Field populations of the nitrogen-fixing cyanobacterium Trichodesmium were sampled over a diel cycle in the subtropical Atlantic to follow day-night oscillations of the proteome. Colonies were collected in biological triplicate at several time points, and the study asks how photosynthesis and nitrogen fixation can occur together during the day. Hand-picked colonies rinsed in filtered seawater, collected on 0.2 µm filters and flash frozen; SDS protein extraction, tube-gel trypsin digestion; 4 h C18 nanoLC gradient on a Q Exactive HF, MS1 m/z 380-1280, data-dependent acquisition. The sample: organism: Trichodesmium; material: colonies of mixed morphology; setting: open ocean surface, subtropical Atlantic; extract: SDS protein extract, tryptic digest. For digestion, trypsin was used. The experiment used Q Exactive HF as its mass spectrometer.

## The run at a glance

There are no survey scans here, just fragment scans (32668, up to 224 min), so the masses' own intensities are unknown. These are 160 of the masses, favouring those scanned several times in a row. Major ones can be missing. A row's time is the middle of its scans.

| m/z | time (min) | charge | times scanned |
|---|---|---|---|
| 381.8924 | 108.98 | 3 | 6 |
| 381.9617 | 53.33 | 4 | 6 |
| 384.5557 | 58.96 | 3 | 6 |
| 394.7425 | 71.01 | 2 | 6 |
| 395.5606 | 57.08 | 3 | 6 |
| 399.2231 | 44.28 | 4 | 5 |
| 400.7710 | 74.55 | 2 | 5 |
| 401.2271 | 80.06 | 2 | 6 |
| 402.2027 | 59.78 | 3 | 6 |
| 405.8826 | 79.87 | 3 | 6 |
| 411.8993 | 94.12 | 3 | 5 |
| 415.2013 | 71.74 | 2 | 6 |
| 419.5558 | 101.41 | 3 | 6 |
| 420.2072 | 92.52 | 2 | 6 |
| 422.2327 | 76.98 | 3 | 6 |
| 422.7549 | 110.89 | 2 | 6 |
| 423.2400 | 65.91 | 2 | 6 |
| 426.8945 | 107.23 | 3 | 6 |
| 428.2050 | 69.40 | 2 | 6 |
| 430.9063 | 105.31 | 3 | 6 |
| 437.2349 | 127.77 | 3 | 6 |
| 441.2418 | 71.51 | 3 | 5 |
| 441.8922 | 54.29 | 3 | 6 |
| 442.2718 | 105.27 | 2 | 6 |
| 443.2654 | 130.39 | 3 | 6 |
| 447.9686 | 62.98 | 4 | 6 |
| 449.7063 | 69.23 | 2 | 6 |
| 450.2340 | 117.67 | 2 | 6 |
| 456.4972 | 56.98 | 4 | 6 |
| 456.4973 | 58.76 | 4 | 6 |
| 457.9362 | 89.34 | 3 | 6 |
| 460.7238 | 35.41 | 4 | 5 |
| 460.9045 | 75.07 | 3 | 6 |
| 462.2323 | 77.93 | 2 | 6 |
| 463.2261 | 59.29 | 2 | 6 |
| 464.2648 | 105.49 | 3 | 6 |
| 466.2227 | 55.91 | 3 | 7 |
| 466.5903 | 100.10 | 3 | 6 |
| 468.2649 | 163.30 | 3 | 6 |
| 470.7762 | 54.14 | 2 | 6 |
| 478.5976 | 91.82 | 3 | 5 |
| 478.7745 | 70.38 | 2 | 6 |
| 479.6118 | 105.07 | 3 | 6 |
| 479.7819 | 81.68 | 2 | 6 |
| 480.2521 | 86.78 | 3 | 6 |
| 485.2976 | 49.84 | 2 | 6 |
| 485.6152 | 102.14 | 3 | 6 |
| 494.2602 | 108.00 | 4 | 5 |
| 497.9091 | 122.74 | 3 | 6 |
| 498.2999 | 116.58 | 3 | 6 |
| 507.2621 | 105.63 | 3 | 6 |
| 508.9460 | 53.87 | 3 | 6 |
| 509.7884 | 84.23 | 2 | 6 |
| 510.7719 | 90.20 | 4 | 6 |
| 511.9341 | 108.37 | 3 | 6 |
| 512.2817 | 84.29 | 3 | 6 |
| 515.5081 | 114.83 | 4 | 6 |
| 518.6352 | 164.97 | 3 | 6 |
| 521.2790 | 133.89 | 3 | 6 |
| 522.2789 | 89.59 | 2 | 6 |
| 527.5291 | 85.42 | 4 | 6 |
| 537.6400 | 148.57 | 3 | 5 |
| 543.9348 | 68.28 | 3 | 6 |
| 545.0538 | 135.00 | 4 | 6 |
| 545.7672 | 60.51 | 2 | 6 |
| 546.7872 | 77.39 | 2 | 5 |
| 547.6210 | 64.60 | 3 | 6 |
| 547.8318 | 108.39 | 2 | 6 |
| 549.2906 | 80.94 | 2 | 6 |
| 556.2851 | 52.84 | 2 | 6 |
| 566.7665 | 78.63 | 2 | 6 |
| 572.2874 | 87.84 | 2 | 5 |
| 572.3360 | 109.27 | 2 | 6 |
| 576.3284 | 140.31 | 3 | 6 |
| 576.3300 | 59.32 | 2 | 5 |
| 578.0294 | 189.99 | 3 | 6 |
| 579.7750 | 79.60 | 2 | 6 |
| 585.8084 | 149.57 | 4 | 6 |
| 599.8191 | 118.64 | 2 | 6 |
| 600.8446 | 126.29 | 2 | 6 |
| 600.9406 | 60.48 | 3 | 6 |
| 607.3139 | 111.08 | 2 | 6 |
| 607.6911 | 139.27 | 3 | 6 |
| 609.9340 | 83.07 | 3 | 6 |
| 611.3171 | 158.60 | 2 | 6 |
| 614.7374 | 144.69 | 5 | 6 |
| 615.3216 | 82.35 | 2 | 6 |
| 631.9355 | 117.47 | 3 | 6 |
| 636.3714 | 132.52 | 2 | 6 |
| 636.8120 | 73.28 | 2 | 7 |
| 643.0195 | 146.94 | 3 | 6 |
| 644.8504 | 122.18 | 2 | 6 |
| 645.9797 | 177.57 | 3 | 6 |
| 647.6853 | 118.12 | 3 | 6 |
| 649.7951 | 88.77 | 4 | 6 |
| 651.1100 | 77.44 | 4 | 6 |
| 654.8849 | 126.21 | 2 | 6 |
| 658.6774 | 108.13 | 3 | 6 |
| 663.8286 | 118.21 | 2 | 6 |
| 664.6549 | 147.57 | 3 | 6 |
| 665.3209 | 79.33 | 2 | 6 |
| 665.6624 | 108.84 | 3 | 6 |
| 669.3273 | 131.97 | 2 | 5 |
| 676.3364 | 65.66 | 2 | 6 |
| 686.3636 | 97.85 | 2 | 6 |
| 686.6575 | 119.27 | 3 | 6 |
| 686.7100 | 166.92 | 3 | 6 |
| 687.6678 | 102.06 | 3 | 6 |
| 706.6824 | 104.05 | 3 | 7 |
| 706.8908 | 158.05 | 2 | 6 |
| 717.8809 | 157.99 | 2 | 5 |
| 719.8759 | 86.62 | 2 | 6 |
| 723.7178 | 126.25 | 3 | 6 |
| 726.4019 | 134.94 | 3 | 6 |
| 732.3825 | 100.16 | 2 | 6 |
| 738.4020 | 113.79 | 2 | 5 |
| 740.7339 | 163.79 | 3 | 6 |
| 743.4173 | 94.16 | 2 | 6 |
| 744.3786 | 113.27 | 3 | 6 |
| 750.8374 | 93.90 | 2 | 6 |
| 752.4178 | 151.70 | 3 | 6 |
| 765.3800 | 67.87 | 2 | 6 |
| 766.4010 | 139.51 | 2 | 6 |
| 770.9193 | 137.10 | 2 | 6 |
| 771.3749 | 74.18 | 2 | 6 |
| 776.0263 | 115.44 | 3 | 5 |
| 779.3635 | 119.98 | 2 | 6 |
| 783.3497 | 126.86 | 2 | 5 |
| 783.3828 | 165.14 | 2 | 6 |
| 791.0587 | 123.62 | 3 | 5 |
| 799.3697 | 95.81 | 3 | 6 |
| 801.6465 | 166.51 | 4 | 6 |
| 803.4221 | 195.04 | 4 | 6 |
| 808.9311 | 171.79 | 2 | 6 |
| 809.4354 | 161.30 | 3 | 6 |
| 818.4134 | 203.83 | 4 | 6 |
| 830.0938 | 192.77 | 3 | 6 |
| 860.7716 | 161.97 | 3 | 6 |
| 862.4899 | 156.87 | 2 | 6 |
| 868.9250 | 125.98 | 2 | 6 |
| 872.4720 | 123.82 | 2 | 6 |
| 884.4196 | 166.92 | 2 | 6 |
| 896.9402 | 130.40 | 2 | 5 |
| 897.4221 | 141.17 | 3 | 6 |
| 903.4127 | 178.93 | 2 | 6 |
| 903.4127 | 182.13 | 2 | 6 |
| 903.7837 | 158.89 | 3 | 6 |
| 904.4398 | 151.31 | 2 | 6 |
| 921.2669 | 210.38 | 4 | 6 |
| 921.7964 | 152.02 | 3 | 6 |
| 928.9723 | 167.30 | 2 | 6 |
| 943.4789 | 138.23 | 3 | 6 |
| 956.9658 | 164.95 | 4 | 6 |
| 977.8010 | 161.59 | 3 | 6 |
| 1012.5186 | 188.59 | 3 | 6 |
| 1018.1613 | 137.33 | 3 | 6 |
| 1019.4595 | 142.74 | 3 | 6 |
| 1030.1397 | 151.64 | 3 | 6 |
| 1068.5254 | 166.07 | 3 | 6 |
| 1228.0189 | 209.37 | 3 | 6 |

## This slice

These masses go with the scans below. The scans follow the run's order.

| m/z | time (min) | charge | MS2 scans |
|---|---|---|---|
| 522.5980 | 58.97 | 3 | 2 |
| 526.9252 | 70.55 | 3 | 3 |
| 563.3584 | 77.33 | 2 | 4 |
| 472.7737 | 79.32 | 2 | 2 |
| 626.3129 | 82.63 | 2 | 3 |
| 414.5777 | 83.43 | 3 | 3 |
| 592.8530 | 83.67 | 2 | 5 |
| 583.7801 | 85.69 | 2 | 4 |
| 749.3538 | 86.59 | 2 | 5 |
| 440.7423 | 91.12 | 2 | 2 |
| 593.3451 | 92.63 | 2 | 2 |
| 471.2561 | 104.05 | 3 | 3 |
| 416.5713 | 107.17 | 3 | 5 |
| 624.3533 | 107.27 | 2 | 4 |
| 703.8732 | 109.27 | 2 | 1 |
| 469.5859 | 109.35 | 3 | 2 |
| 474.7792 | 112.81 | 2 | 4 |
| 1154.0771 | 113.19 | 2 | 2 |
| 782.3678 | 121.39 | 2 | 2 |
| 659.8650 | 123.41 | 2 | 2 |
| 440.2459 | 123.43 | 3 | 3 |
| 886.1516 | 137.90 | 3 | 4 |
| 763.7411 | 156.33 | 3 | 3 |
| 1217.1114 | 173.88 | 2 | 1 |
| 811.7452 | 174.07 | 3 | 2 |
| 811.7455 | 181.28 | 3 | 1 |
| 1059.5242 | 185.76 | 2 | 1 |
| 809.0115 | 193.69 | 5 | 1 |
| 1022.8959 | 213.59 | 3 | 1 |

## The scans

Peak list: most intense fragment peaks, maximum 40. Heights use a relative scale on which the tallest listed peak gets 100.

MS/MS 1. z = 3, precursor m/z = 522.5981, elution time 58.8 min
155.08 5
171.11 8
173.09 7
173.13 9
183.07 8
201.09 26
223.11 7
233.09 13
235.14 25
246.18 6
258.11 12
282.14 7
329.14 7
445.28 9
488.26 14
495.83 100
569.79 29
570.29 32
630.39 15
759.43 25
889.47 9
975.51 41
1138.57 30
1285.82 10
Match: GAEAVYSEEGKAQVK (firm, 99%)
Identified fragments:
* 171.11 = internal AV
* 173.09 = internal AE-CO
* 183.07 = internal AE-H2O
* 201.09 = internal AE
* 246.18 = y2
* 258.11 = b3
* 329.14 = b4
* 445.28 = y4
* 488.26 = y9++
* 569.79 = y10++
* 570.29 = y10++ 13C
* 630.39 = y6
* 759.43 = y7
* 975.51 = y9
* 1138.57 = y10

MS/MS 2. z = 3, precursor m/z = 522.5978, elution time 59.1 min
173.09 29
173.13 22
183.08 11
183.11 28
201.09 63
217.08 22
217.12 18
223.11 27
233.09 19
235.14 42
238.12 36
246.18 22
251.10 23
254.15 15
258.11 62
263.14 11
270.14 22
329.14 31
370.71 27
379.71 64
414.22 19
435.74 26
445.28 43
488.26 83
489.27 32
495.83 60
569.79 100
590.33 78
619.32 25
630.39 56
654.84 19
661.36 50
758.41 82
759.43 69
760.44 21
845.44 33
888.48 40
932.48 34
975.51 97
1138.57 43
The same precursor as scan 1 and at about the same time. The peaks in common include scan 1's y2, y4, y6, y7, y9, y9++, y10 and y10++.
Match: GAEAVYSEEGKAQVK (firm, 99%)
Identified fragments:
* 173.09 = internal AE-CO
* 183.08 = internal AE-H2O
* 201.09 = internal AE
* 217.08 = internal SE
* 223.11 = internal YS-CO
* 233.09 = internal YS-H2O
* 235.14 = internal VY-CO
* 246.18 = y2
* 251.10 = internal YS
* 258.11 = b3
* 263.14 = internal VY
* 329.14 = b4
* 435.74 = y8-H2O++
* 445.28 = y4
* 488.26 = y9++
* 569.79 = y10++
* 619.32 = y11++
* 630.39 = y6
* 654.84 = y12++
* 759.43 = y7
* 888.48 = y8
* 975.51 = y9
* 1138.57 = y10
Further peaks fit a co-eluting peptide: LSSPATLNSR (2+, m/z 523.28): y5 590.33, y6 661.36, y7 758.41, y8 845.44, y9 932.48

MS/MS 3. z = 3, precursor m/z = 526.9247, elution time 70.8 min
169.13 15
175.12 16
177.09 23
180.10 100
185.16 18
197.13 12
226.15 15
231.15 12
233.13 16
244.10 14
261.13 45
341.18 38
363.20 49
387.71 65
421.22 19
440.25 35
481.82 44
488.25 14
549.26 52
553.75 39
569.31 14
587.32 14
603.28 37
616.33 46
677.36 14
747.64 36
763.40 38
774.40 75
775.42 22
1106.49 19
Match: IM[+15.9949]IVGC[+57.0215]DPKADSTR (firm, 99%)
Identified fragments:
* 175.12 = y1
* 197.13 = b2-CH4SO
* 226.15 = internal PK
* 233.13 = a2
* 261.13 = b2
* 341.18 = internal DPK
* 363.20 = y3
* 387.71 = y7++
* 549.26 = y5
* 553.75 = y10++
* 603.28 = y11++
* 677.36 = y6
* 774.40 = y7
* 1106.49 = y10

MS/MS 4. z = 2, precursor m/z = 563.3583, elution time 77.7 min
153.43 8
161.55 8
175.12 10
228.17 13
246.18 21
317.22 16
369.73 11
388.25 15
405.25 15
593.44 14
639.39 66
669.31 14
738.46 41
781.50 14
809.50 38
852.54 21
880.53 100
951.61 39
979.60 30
Match: LRGVVNVAAVK (firm, 99%)
Identified fragments:
* 228.17 = y2-H2O
* 246.18 = y2
* 317.22 = y3
* 369.73 = b7++
* 388.25 = y4
* 405.25 = b8++
* 639.39 = b6
* 738.46 = b7
* 781.50 = a8
* 809.50 = b8
* 852.54 = a9
* 880.53 = b9
* 951.61 = a10
* 979.60 = b10

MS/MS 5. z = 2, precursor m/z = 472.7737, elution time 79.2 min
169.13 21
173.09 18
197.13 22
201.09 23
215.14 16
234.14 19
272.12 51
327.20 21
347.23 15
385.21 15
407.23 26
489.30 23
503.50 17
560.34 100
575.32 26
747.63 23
Match: AAEIAAALSK (firm, 99%)
Identified fragments:
* 173.09 = internal AE-CO
* 201.09 = internal AE
* 234.14 = y2
* 272.12 = b3
* 327.20 = internal IAAA
* 347.23 = y3
* 385.21 = b4
* 489.30 = y5
* 560.34 = y6

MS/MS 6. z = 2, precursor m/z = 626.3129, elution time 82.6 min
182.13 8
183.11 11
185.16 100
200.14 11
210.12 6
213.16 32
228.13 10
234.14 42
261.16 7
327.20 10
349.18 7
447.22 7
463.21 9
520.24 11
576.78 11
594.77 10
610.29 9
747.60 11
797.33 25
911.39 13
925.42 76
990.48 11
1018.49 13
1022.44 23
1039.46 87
Match: VINPENLSESK with a sodium ion in place of a proton (+21.982 Da) (unlocalised) (tentative, 40%)
Identified fragments:
* 185.16 = a2
* 200.14 = internal IN-CO
* 213.16 = b2
* 228.13 = internal IN
* 234.14 = y2
* 327.20 = b3
* 463.21 = y8++
* 520.24 = y9++
* 576.78 = y10++
* 925.42 = y8
* 990.48 = a9
* 1018.49 = b9
* 1022.44 = y9-NH3
* 1039.46 = y9

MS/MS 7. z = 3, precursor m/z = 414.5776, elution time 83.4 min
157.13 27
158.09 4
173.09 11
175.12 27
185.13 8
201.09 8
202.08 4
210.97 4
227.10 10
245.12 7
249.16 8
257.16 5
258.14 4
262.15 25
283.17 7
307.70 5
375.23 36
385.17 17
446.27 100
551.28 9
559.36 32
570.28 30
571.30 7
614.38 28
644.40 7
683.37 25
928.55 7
Match: [+57.0215]-KPTGEILAISR (tentative, 45%) or K[+57.0215]PTGEILAISR (speculative, 15%) or KPTGE[+57.0215]ILAISR (speculative, 10%)
Positional isomers that this scan does not fully resolve.
Identified fragments (best match):
* 157.13 = internal LA-CO
* 158.09 = y1-NH3
* 175.12 = y1
* 185.13 = internal LA
* 245.12 = y2-NH3
* 262.15 = y2
* 283.17 = b2
* 375.23 = y3
* 385.17 = internal PTGE
* 446.27 = y4
* 559.36 = y5
* 570.28 = b5
* 683.37 = b6

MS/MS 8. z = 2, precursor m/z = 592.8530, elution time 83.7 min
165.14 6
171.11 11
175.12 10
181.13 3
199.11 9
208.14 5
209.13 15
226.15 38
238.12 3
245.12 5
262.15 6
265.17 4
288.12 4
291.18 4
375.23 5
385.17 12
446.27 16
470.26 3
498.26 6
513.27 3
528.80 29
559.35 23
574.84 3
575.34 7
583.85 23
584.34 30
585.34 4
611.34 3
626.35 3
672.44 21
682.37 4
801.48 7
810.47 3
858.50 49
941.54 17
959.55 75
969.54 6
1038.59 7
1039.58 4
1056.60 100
Match: KPTGEILAISR (firm, 99%)
Identified fragments:
* 171.11 = internal PT-CO
* 175.12 = y1
* 199.11 = internal PT
* 208.14 = b2-H2O
* 209.13 = b2-NH3
* 226.15 = b2
* 245.12 = y2-NH3
* 262.15 = y2
* 288.12 = internal TGE
* 375.23 = y3
* 385.17 = internal PTGE
* 446.27 = y4
* 498.26 = internal PTGEI
* 513.27 = b5
* 528.80 = y10++
* 559.35 = y5
* 583.85 = p-H2O++
* 584.34 = p-NH3++
* 611.34 = internal PTGEIL
* 626.35 = b6
* 672.44 = y6
* 801.48 = y7
* 810.47 = b8
* 858.50 = y8
* 941.54 = y9-H2O
* 959.55 = y9
* 1038.59 = y10-H2O
* 1039.58 = y10-NH3
* 1056.60 = y10

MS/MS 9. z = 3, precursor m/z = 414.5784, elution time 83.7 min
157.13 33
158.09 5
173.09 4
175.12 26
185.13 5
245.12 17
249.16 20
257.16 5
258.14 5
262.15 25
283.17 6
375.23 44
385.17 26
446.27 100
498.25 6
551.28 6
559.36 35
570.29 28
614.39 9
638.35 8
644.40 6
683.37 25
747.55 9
Match: [+57.0215]-KPTGEILAISR (tentative, 50%) or K[+57.0215]PTGEILAISR (speculative, 15%) or KPTGE[+57.0215]ILAISR (speculative, 10%)
Positional isomers that this scan does not fully resolve.
Identified fragments (best match):
* 157.13 = internal LA-CO
* 158.09 = y1-NH3
* 175.12 = y1
* 185.13 = internal LA
* 245.12 = y2-NH3
* 262.15 = y2
* 283.17 = b2
* 375.23 = y3
* 385.17 = internal PTGE
* 446.27 = y4
* 498.25 = internal PTGEI
* 559.36 = y5
* 570.29 = b5
* 683.37 = b6

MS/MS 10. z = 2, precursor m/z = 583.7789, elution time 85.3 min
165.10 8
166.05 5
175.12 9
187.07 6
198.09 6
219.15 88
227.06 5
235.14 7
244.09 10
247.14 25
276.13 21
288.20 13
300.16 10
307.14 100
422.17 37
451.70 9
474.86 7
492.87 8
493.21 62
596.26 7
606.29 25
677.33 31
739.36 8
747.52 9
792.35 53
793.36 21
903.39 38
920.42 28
Match: VFQDALADC[+57.0215]K (firm, 99%)
Identified fragments:
* 187.07 = internal DA
* 219.15 = a2
* 244.09 = internal QD
* 247.14 = b2
* 276.13 = internal FQ
* 300.16 = internal DAL
* 307.14 = y2
* 422.17 = y3
* 451.70 = y8-H2O++
* 493.21 = y4
* 606.29 = y5
* 677.33 = y6
* 792.35 = y7
* 903.39 = y8-NH3
* 920.42 = y8

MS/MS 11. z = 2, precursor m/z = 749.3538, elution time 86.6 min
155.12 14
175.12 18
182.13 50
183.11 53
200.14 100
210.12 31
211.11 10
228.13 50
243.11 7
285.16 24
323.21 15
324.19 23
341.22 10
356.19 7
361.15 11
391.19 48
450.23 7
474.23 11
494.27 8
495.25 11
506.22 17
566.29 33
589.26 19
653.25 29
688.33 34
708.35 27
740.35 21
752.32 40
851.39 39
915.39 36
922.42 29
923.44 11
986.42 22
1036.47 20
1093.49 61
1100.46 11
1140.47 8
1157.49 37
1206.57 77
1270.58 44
Match: QVLGNDYVM[+15.9949]ASER (firm, 99%)
Identified fragments:
* 175.12 = y1
* 200.14 = a2
* 210.12 = b2-H2O
* 211.11 = b2-NH3
* 228.13 = b2
* 285.16 = internal LGN
* 323.21 = b3-H2O
* 324.19 = b3-NH3
* 341.22 = b3
* 391.19 = y3
* 494.27 = b5-H2O
* 495.25 = b5-NH3
* 740.35 = p-H2O++
* 922.42 = y8-CH4SO
* 986.42 = y8
* 1036.47 = b9
* 1093.49 = y10-CH4SO
* 1100.46 = y9
* 1140.47 = y10-NH3
* 1157.49 = y10
* 1206.57 = y11-CH4SO
* 1270.58 = y11

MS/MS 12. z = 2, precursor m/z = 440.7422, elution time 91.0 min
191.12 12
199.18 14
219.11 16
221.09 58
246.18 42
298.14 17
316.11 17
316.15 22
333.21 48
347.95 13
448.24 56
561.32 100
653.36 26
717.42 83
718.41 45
Match: YGVLDSVK (firm, 99%)
Identified fragments:
* 221.09 = b2
* 246.18 = y2
* 298.14 = internal LDS-H2O
* 316.15 = internal LDS
* 333.21 = y3
* 448.24 = y4
* 561.32 = y5
* 717.42 = y7

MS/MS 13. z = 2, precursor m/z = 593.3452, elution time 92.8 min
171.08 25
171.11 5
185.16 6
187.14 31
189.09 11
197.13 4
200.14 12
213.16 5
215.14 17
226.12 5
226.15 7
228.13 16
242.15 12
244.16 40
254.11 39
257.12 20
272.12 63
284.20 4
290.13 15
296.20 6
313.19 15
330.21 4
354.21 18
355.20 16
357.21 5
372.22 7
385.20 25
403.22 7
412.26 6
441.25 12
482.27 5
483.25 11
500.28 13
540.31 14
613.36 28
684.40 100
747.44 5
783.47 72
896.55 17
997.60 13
Match: STTLVALQQPK (firm, 99%)
Identified fragments:
* 171.08 = b2-H2O
* 171.11 = internal VA
* 185.16 = internal LV-CO
* 187.14 = internal TL-CO
* 189.09 = b2
* 197.13 = internal TL-H2O
* 213.16 = internal LV
* 215.14 = internal TL
* 226.12 = internal QP
* 226.15 = y2-H2O
* 242.15 = internal LQ
* 244.16 = y2
* 257.12 = internal QQ
* 272.12 = b3-H2O
* 284.20 = internal LVA
* 290.13 = b3
* 313.19 = internal ALQ
* 354.21 = y3-H2O
* 355.20 = y3-NH3
* 372.22 = y3
* 385.20 = b4-H2O
* 403.22 = b4
* 412.26 = internal VALQ
* 441.25 = internal ALQQ
* 482.27 = y4-H2O
* 483.25 = y4-NH3
* 500.28 = y4
* 613.36 = y5
* 684.40 = y6
* 783.47 = y7
* 896.55 = y8
* 997.60 = y9

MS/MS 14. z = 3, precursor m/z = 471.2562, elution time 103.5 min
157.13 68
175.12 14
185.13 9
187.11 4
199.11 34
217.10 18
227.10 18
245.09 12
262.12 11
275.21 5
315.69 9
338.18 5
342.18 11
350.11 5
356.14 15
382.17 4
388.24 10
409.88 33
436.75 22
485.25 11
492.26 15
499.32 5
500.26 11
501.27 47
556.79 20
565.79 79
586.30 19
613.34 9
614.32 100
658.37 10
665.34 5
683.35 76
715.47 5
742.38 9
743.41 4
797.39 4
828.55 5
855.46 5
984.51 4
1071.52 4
Match: AIPEELEIERGR (firm, 99%)
Identified fragments:
* 157.13 = a2
* 175.12 = y1
* 185.13 = b2
* 199.11 = internal PE-CO
* 227.10 = internal PE
* 315.69 = y5++
* 356.14 = internal PEE
* 388.24 = y3
* 409.88 = y10+++
* 436.75 = y7++
* 492.26 = y8-H2O++
* 500.26 = y4-NH3
* 501.27 = y8++
* 556.79 = y9-H2O++
* 565.79 = y9++
* 613.34 = y5-NH3
* 614.32 = y10++
* 742.38 = y6-NH3
* 855.46 = y7-NH3
* 984.51 = y8-NH3

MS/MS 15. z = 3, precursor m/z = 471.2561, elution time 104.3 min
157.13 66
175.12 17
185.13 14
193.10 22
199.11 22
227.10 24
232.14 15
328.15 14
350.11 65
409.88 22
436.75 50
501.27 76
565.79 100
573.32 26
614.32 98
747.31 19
Same precursor as scan 14. Shared peaks include that scan's b2, y1, y7++, y8++, y9++, y10++ and y10+++.
Match: AIPEELEIERGR (firm, 99%)
Identified fragments:
* 157.13 = a2
* 175.12 = y1
* 185.13 = b2
* 199.11 = internal PE-CO
* 227.10 = internal PE
* 232.14 = y2
* 409.88 = y10+++
* 436.75 = y7++
* 501.27 = y8++
* 565.79 = y9++
* 614.32 = y10++

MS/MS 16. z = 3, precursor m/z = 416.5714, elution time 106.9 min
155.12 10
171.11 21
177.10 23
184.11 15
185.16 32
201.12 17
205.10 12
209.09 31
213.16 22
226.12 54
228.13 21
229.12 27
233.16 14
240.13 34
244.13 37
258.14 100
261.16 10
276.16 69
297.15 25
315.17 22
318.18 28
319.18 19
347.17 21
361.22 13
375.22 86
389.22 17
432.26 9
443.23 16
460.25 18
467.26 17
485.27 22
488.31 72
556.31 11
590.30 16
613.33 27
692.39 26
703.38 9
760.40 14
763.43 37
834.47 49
Match: GIDKAAGFLVEK (firm, 99%)
Identified fragments:
* 171.11 = b2
* 177.10 = internal GF-CO
* 185.16 = internal LV-CO
* 201.12 = internal ID-CO
* 205.10 = internal GF
* 213.16 = internal LV
* 229.12 = internal ID
* 233.16 = internal FL-CO
* 244.13 = internal DK
* 258.14 = a3
* 261.16 = internal FL
* 276.16 = y2
* 315.17 = internal DKA
* 318.18 = internal GFL
* 347.17 = internal AAGF
* 375.22 = y3
* 389.22 = internal AGFL
* 467.26 = b5-H2O
* 485.27 = b5
* 488.31 = y4
* 556.31 = b6
* 613.33 = b7
* 692.39 = y6
* 760.40 = b8
* 763.43 = y7
* 834.47 = y8

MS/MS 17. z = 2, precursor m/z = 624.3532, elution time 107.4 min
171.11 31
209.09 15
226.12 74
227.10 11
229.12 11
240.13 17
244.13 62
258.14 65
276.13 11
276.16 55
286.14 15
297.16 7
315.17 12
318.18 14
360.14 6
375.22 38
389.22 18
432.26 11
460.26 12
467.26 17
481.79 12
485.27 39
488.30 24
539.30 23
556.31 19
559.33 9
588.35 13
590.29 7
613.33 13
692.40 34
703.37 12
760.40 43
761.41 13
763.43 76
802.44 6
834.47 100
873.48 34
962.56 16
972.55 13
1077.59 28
Same neutral mass as scan 16, at another charge and at about the same time. Shared peaks include that scan's b7, b8, y2, y3, y4, y6, y7 and y8.
Match: GIDKAAGFLVEK (firm, 99%)
Identified fragments:
* 171.11 = b2
* 229.12 = internal ID
* 244.13 = internal DK
* 258.14 = a3
* 276.13 = internal AGF
* 276.16 = y2
* 286.14 = b3
* 315.17 = internal DKA
* 318.18 = internal GFL
* 375.22 = y3
* 389.22 = internal AGFL
* 467.26 = b5-H2O
* 481.79 = y9++
* 485.27 = b5
* 488.30 = y4
* 539.30 = y10++
* 556.31 = b6
* 613.33 = b7
* 692.40 = y6
* 760.40 = b8
* 763.43 = y7
* 834.47 = y8
* 873.48 = b9
* 962.56 = y9
* 972.55 = b10
* 1077.59 = y10

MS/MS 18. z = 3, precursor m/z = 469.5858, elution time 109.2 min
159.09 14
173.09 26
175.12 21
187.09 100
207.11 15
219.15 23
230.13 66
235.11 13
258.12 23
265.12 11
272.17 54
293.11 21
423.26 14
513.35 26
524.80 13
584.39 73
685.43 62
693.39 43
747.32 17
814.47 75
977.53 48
Match: AWTAYETAKLPR (firm, 99%)
Identified fragments:
* 159.09 = Imm-W
* 173.09 = internal TA
* 175.12 = y1
* 207.11 = internal AY-CO
* 230.13 = a2
* 235.11 = internal AY
* 258.12 = b2
* 265.12 = internal YE-CO
* 272.17 = y2
* 293.11 = internal YE
* 513.35 = y4
* 524.80 = y9++
* 584.39 = y5
* 685.43 = y6
* 814.47 = y7
* 977.53 = y8

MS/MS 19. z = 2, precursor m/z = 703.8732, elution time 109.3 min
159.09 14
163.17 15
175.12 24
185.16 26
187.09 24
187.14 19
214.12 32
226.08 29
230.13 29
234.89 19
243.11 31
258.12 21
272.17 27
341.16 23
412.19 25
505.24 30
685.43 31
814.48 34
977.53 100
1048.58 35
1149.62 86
Same neutral mass as scan 18, at another charge and at about the same time. Recurring here: scan 18's b2, y1, y2, y6, y7 and y8.
Match: AWTAYETAKLPR (firm, 99%)
Identified fragments:
* 159.09 = Imm-W
* 175.12 = y1
* 230.13 = a2
* 258.12 = b2
* 272.17 = y2
* 341.16 = b3-H2O
* 412.19 = b4-H2O
* 685.43 = y6
* 814.48 = y7
* 977.53 = y8
* 1048.58 = y9
* 1149.62 = y10

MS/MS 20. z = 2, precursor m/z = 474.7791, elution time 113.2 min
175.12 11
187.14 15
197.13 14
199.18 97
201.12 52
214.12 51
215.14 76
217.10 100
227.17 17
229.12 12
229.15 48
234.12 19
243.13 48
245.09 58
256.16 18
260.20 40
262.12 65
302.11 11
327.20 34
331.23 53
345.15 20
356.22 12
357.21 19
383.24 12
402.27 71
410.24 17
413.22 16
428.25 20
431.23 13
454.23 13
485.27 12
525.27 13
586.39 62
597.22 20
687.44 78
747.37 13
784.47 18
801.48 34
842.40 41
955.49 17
Match: FNTLAAALK (firm, 99%)
Identified fragments:
* 214.12 = internal AAA
* 234.12 = a2
* 245.09 = b2-NH3
* 256.16 = internal LAA
* 260.20 = y2
* 262.12 = b2
* 327.20 = internal LAAA
* 331.23 = y3
* 345.15 = b3-H2O
* 357.21 = internal TLAA
* 402.27 = y4
* 586.39 = y6
* 687.44 = y7
* 801.48 = y8

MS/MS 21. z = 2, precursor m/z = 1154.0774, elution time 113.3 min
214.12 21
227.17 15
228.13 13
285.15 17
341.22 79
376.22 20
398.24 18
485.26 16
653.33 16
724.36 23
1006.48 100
Match: IINIASVTGQMGN[+0.9840]PGQANYSAAK as its M+1 isotope (fair, 75%) or IINIASVTGQ[+0.9840]MGNPGQANYSAAK as its M+1 isotope (speculative, 10%)
Identified fragments (best match):
* 227.17 = b2
* 228.13 = internal IN
* 341.22 = b3
* 376.22 = y4
* 653.33 = y6
* 724.36 = y7
* 1006.48 = y10

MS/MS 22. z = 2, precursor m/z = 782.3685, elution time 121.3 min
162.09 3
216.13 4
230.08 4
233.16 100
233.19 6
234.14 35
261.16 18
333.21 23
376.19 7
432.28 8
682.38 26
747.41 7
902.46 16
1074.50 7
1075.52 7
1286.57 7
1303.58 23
Match: not identified

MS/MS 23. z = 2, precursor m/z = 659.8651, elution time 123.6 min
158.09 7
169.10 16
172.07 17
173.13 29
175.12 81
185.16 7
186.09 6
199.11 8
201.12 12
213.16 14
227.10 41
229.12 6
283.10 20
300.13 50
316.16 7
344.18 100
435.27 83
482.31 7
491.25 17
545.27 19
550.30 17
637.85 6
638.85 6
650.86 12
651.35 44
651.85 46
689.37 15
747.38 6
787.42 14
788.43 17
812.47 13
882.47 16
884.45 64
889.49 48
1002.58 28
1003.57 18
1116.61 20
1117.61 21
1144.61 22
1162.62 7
Match: NGQITVRDFIR (good, 85%) or NGQLTVRDFIR (speculative, 15%)
I/L variants: identical fragment masses.
Identified fragments (best match):
* 158.09 = y1-NH3
* 172.07 = b2
* 173.13 = internal TV-CO
* 175.12 = y1
* 186.09 = internal GQ
* 201.12 = internal TV
* 283.10 = b3-NH3
* 300.13 = b3
* 435.27 = y3
* 550.30 = y4
* 650.86 = p-H2O++
* 651.35 = p-NH3++
* 651.85 = p-NH3++ 13C
* 689.37 = y5-NH3
* 788.43 = y6-NH3
* 884.45 = b8
* 889.49 = y7-NH3
* 1002.58 = y8-NH3
* 1116.61 = a10
* 1117.61 = a10 13C
* 1144.61 = b10

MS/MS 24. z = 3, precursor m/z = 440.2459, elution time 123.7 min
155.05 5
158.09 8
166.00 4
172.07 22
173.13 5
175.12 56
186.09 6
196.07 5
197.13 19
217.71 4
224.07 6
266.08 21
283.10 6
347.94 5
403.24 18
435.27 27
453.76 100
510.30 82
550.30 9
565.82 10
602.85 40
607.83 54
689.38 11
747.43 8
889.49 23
Same neutral mass as scan 23, at another charge and at about the same time. Recurring here: scan 23's b2, y1, y3 and y4.
Match: NGQITVRDFIR (good, 85%) or NGQLTVRDFIR (speculative, 15%)
I/L variants: identical fragment masses.
Identified fragments (best match):
* 155.05 = b2-NH3
* 158.09 = y1-NH3
* 172.07 = b2
* 175.12 = y1
* 186.09 = internal GQ
* 283.10 = b3-NH3
* 403.24 = y6++
* 435.27 = y3
* 453.76 = y7++
* 510.30 = y8++
* 550.30 = y4
* 565.82 = y9-NH3++
* 602.85 = y10++
* 689.38 = y5-NH3
* 889.49 = y7-NH3

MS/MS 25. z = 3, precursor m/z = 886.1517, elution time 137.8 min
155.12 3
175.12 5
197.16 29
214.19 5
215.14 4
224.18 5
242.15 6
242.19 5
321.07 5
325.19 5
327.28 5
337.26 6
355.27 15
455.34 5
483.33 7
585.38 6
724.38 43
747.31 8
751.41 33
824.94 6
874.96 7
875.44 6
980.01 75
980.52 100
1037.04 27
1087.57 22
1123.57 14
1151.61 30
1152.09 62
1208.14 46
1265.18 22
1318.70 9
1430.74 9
Match: KIIGATNPLSAE[+14.0157]PGTIRGDYGISVGR (speculative, 35%)
Identified fragments:
* 175.12 = y1
* 214.19 = a2
* 215.14 = internal TI
* 224.18 = b2-H2O
* 242.15 = internal IGA
* 242.19 = b2
* 325.19 = internal NPL
* 327.28 = a3
* 337.26 = b3-H2O
* 355.27 = b3
* 455.34 = a5
* 483.33 = b5
* 724.38 = y14++
* 751.41 = y7
* 874.96 = y17++
* 980.01 = y19++
* 980.52 = y19++ 13C
* 1037.04 = y20++
* 1087.57 = y21++
* 1151.61 = y23++
* 1208.14 = y24++
* 1430.74 = y14-NH3

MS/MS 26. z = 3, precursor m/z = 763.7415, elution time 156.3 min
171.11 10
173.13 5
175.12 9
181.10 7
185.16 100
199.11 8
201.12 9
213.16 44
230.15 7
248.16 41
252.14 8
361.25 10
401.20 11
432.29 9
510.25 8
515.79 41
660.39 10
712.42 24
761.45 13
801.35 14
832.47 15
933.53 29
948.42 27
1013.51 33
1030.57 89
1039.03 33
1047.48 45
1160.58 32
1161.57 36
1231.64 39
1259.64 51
Match: IVSQADARGDFVPTATIDALTK (firm, 99%)
Identified fragments:
* 171.11 = internal PT-CO
* 181.10 = internal PT-H2O
* 185.16 = a2
* 199.11 = internal PT
* 213.16 = b2
* 230.15 = y2-H2O
* 248.16 = y2
* 361.25 = y3
* 401.20 = internal ATID
* 432.29 = y4
* 515.79 = y10++
* 660.39 = y6
* 761.45 = y7
* 832.47 = y8
* 933.53 = y9
* 1013.51 = b10
* 1030.57 = y10
* 1039.03 = y20++
* 1160.58 = b11
* 1231.64 = a12
* 1259.64 = b12

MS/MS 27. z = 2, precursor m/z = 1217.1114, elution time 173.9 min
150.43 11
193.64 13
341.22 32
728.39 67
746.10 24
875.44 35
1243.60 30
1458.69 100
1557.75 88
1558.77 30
Match: LINYC[+57.0215]LVVGGTGPVDEW[+15.9949]GIAGAR (speculative, 35%)
Identified fragments:
* 341.22 = b3
* 875.44 = y8
* 1243.60 = y12
* 1458.69 = y15
* 1557.75 = y16
* 1558.77 = b15

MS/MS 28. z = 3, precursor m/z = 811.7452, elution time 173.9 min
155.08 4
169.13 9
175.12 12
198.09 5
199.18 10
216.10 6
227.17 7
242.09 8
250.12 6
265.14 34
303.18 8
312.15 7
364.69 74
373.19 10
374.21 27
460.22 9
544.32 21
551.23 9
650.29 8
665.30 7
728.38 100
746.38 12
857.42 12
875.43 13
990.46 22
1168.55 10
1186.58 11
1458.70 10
Match: LINYC[+57.0215]LVVGGTGPVDEW[+15.9949]GIAGAR (tentative, 40%)
Identified fragments:
* 175.12 = y1
* 198.09 = internal GGT-H2O
* 199.18 = a2
* 216.10 = internal GGT
* 227.17 = b2
* 303.18 = y3
* 312.15 = internal PVD
* 373.19 = internal C[+57.0215]LV
* 374.21 = y4
* 544.32 = y6
* 551.23 = internal INYC[+57.0215]
* 746.38 = y7
* 857.42 = y8-H2O
* 875.43 = y8
* 990.46 = y9
* 1186.58 = y11
* 1458.70 = y15

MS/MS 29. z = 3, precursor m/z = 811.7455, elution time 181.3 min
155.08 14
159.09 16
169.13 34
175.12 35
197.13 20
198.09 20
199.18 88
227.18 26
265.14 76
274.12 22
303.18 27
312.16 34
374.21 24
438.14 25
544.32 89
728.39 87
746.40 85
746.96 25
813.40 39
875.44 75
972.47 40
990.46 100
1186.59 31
Match: LINYC[+57.0215]LVVGGTGPVDEW[+15.9949]GIAGAR (tentative, 40%)
Identified fragments:
* 155.08 = internal GP
* 159.09 = Imm-W
* 169.13 = internal PV-CO
* 175.12 = y1
* 197.13 = internal PV
* 199.18 = a2
* 227.18 = b2
* 274.12 = internal C[+57.0215]L
* 303.18 = y3
* 312.16 = internal PVD
* 374.21 = y4
* 438.14 = internal NYC[+57.0215]
* 544.32 = y6
* 746.40 = y7
* 875.44 = y8
* 972.47 = y9-H2O
* 990.46 = y9
* 1186.59 = y11

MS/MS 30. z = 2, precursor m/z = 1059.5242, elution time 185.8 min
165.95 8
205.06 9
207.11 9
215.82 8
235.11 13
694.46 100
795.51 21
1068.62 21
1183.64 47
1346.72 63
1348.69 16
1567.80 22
Match: SFIGM[+15.9949]GYYDC[+57.0215]ITPPVILR (good, 90%)
Identified fragments:
* 205.06 = internal GM[+15.9949]
* 207.11 = a2
* 235.11 = b2
* 694.46 = y6
* 795.51 = y7
* 1068.62 = y9
* 1183.64 = y10
* 1346.72 = y11

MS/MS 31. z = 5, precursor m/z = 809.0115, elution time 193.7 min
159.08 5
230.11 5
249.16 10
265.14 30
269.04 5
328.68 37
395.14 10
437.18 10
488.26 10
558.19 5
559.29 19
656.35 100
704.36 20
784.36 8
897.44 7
Match: YIC[+57.0215]YALLAGDASVLNDRC[+57.0215]LNGLKETYAALGVPAGNAAR (tentative, 60%)
Identified fragments:
* 159.08 = internal AS
* 249.16 = a2
* 328.68 = y7++
* 395.14 = internal C[+57.0215]YA
* 437.18 = b3
* 488.26 = y5
* 559.29 = y6
* 656.35 = y7
* 784.36 = b6
* 897.44 = b7

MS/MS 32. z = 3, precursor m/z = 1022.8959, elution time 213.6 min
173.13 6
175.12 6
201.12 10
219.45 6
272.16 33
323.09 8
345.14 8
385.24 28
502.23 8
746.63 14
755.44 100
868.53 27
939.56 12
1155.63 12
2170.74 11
Match: SLALLPIQEAFLGVTQ[+0.9840]DLSEALPLQLER as its M+1 isotope (tentative, 45%) or SLALLPIQ[+0.9840]EAFLGVTQDLSEALPLQLER as its M+1 isotope (tentative, 40%)
Identified fragments (best match):
* 173.13 = a2
* 175.12 = y1
* 201.12 = b2
* 272.16 = b3
* 385.24 = b4
* 755.44 = y6
* 868.53 = y7
* 939.56 = y8
* 1155.63 = y10

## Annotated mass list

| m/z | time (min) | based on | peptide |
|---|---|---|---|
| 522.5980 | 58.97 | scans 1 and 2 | GAEAVYSEEGKAQVK |
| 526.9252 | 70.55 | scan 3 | IM[+15.9949]IVGC[+57.0215]DPKADSTR |
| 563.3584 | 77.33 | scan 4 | LRGVVNVAAVK |
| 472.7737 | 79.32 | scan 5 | AAEIAAALSK |
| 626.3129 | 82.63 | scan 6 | VINPENLSESK with a sodium ion in place of a proton (+21.982 Da) (unlocalised) (only a guess) |
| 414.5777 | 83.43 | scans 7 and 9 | [+57.0215]-KPTGEILAISR (only a guess) |
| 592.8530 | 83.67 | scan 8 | KPTGEILAISR |
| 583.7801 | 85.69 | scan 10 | VFQDALADC[+57.0215]K |
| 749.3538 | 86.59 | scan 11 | QVLGNDYVM[+15.9949]ASER |
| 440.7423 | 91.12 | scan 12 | YGVLDSVK |
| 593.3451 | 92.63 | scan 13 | STTLVALQQPK |
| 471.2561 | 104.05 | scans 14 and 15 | AIPEELEIERGR |
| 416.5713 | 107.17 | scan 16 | GIDKAAGFLVEK |
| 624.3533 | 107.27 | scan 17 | GIDKAAGFLVEK |
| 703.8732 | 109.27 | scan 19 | AWTAYETAKLPR |
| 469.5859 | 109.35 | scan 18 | AWTAYETAKLPR |
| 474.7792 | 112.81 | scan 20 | FNTLAAALK |
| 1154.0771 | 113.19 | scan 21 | IINIASVTGQMGN[+0.9840]PGQANYSAAK as its M+1 isotope (uncertain) |
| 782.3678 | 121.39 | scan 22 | no label |
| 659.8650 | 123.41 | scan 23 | NGQITVRDFIR |
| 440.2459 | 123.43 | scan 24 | NGQITVRDFIR |
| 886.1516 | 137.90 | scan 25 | KIIGATNPLSAE[+14.0157]PGTIRGDYGISVGR (only a guess) |
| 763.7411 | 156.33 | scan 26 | IVSQADARGDFVPTATIDALTK |
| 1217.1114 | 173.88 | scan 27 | LINYC[+57.0215]LVVGGTGPVDEW[+15.9949]GIAGAR (only a guess) |
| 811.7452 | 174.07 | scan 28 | LINYC[+57.0215]LVVGGTGPVDEW[+15.9949]GIAGAR (only a guess) |
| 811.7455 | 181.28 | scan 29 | LINYC[+57.0215]LVVGGTGPVDEW[+15.9949]GIAGAR (only a guess) |
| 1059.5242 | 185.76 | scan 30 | SFIGM[+15.9949]GYYDC[+57.0215]ITPPVILR |
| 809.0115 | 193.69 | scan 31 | YIC[+57.0215]YALLAGDASVLNDRC[+57.0215]LNGLKETYAALGVPAGNAAR (uncertain) |
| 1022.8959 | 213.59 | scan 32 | SLALLPIQEAFLGVTQ[+0.9840]DLSEALPLQLER as its M+1 isotope (uncertain) |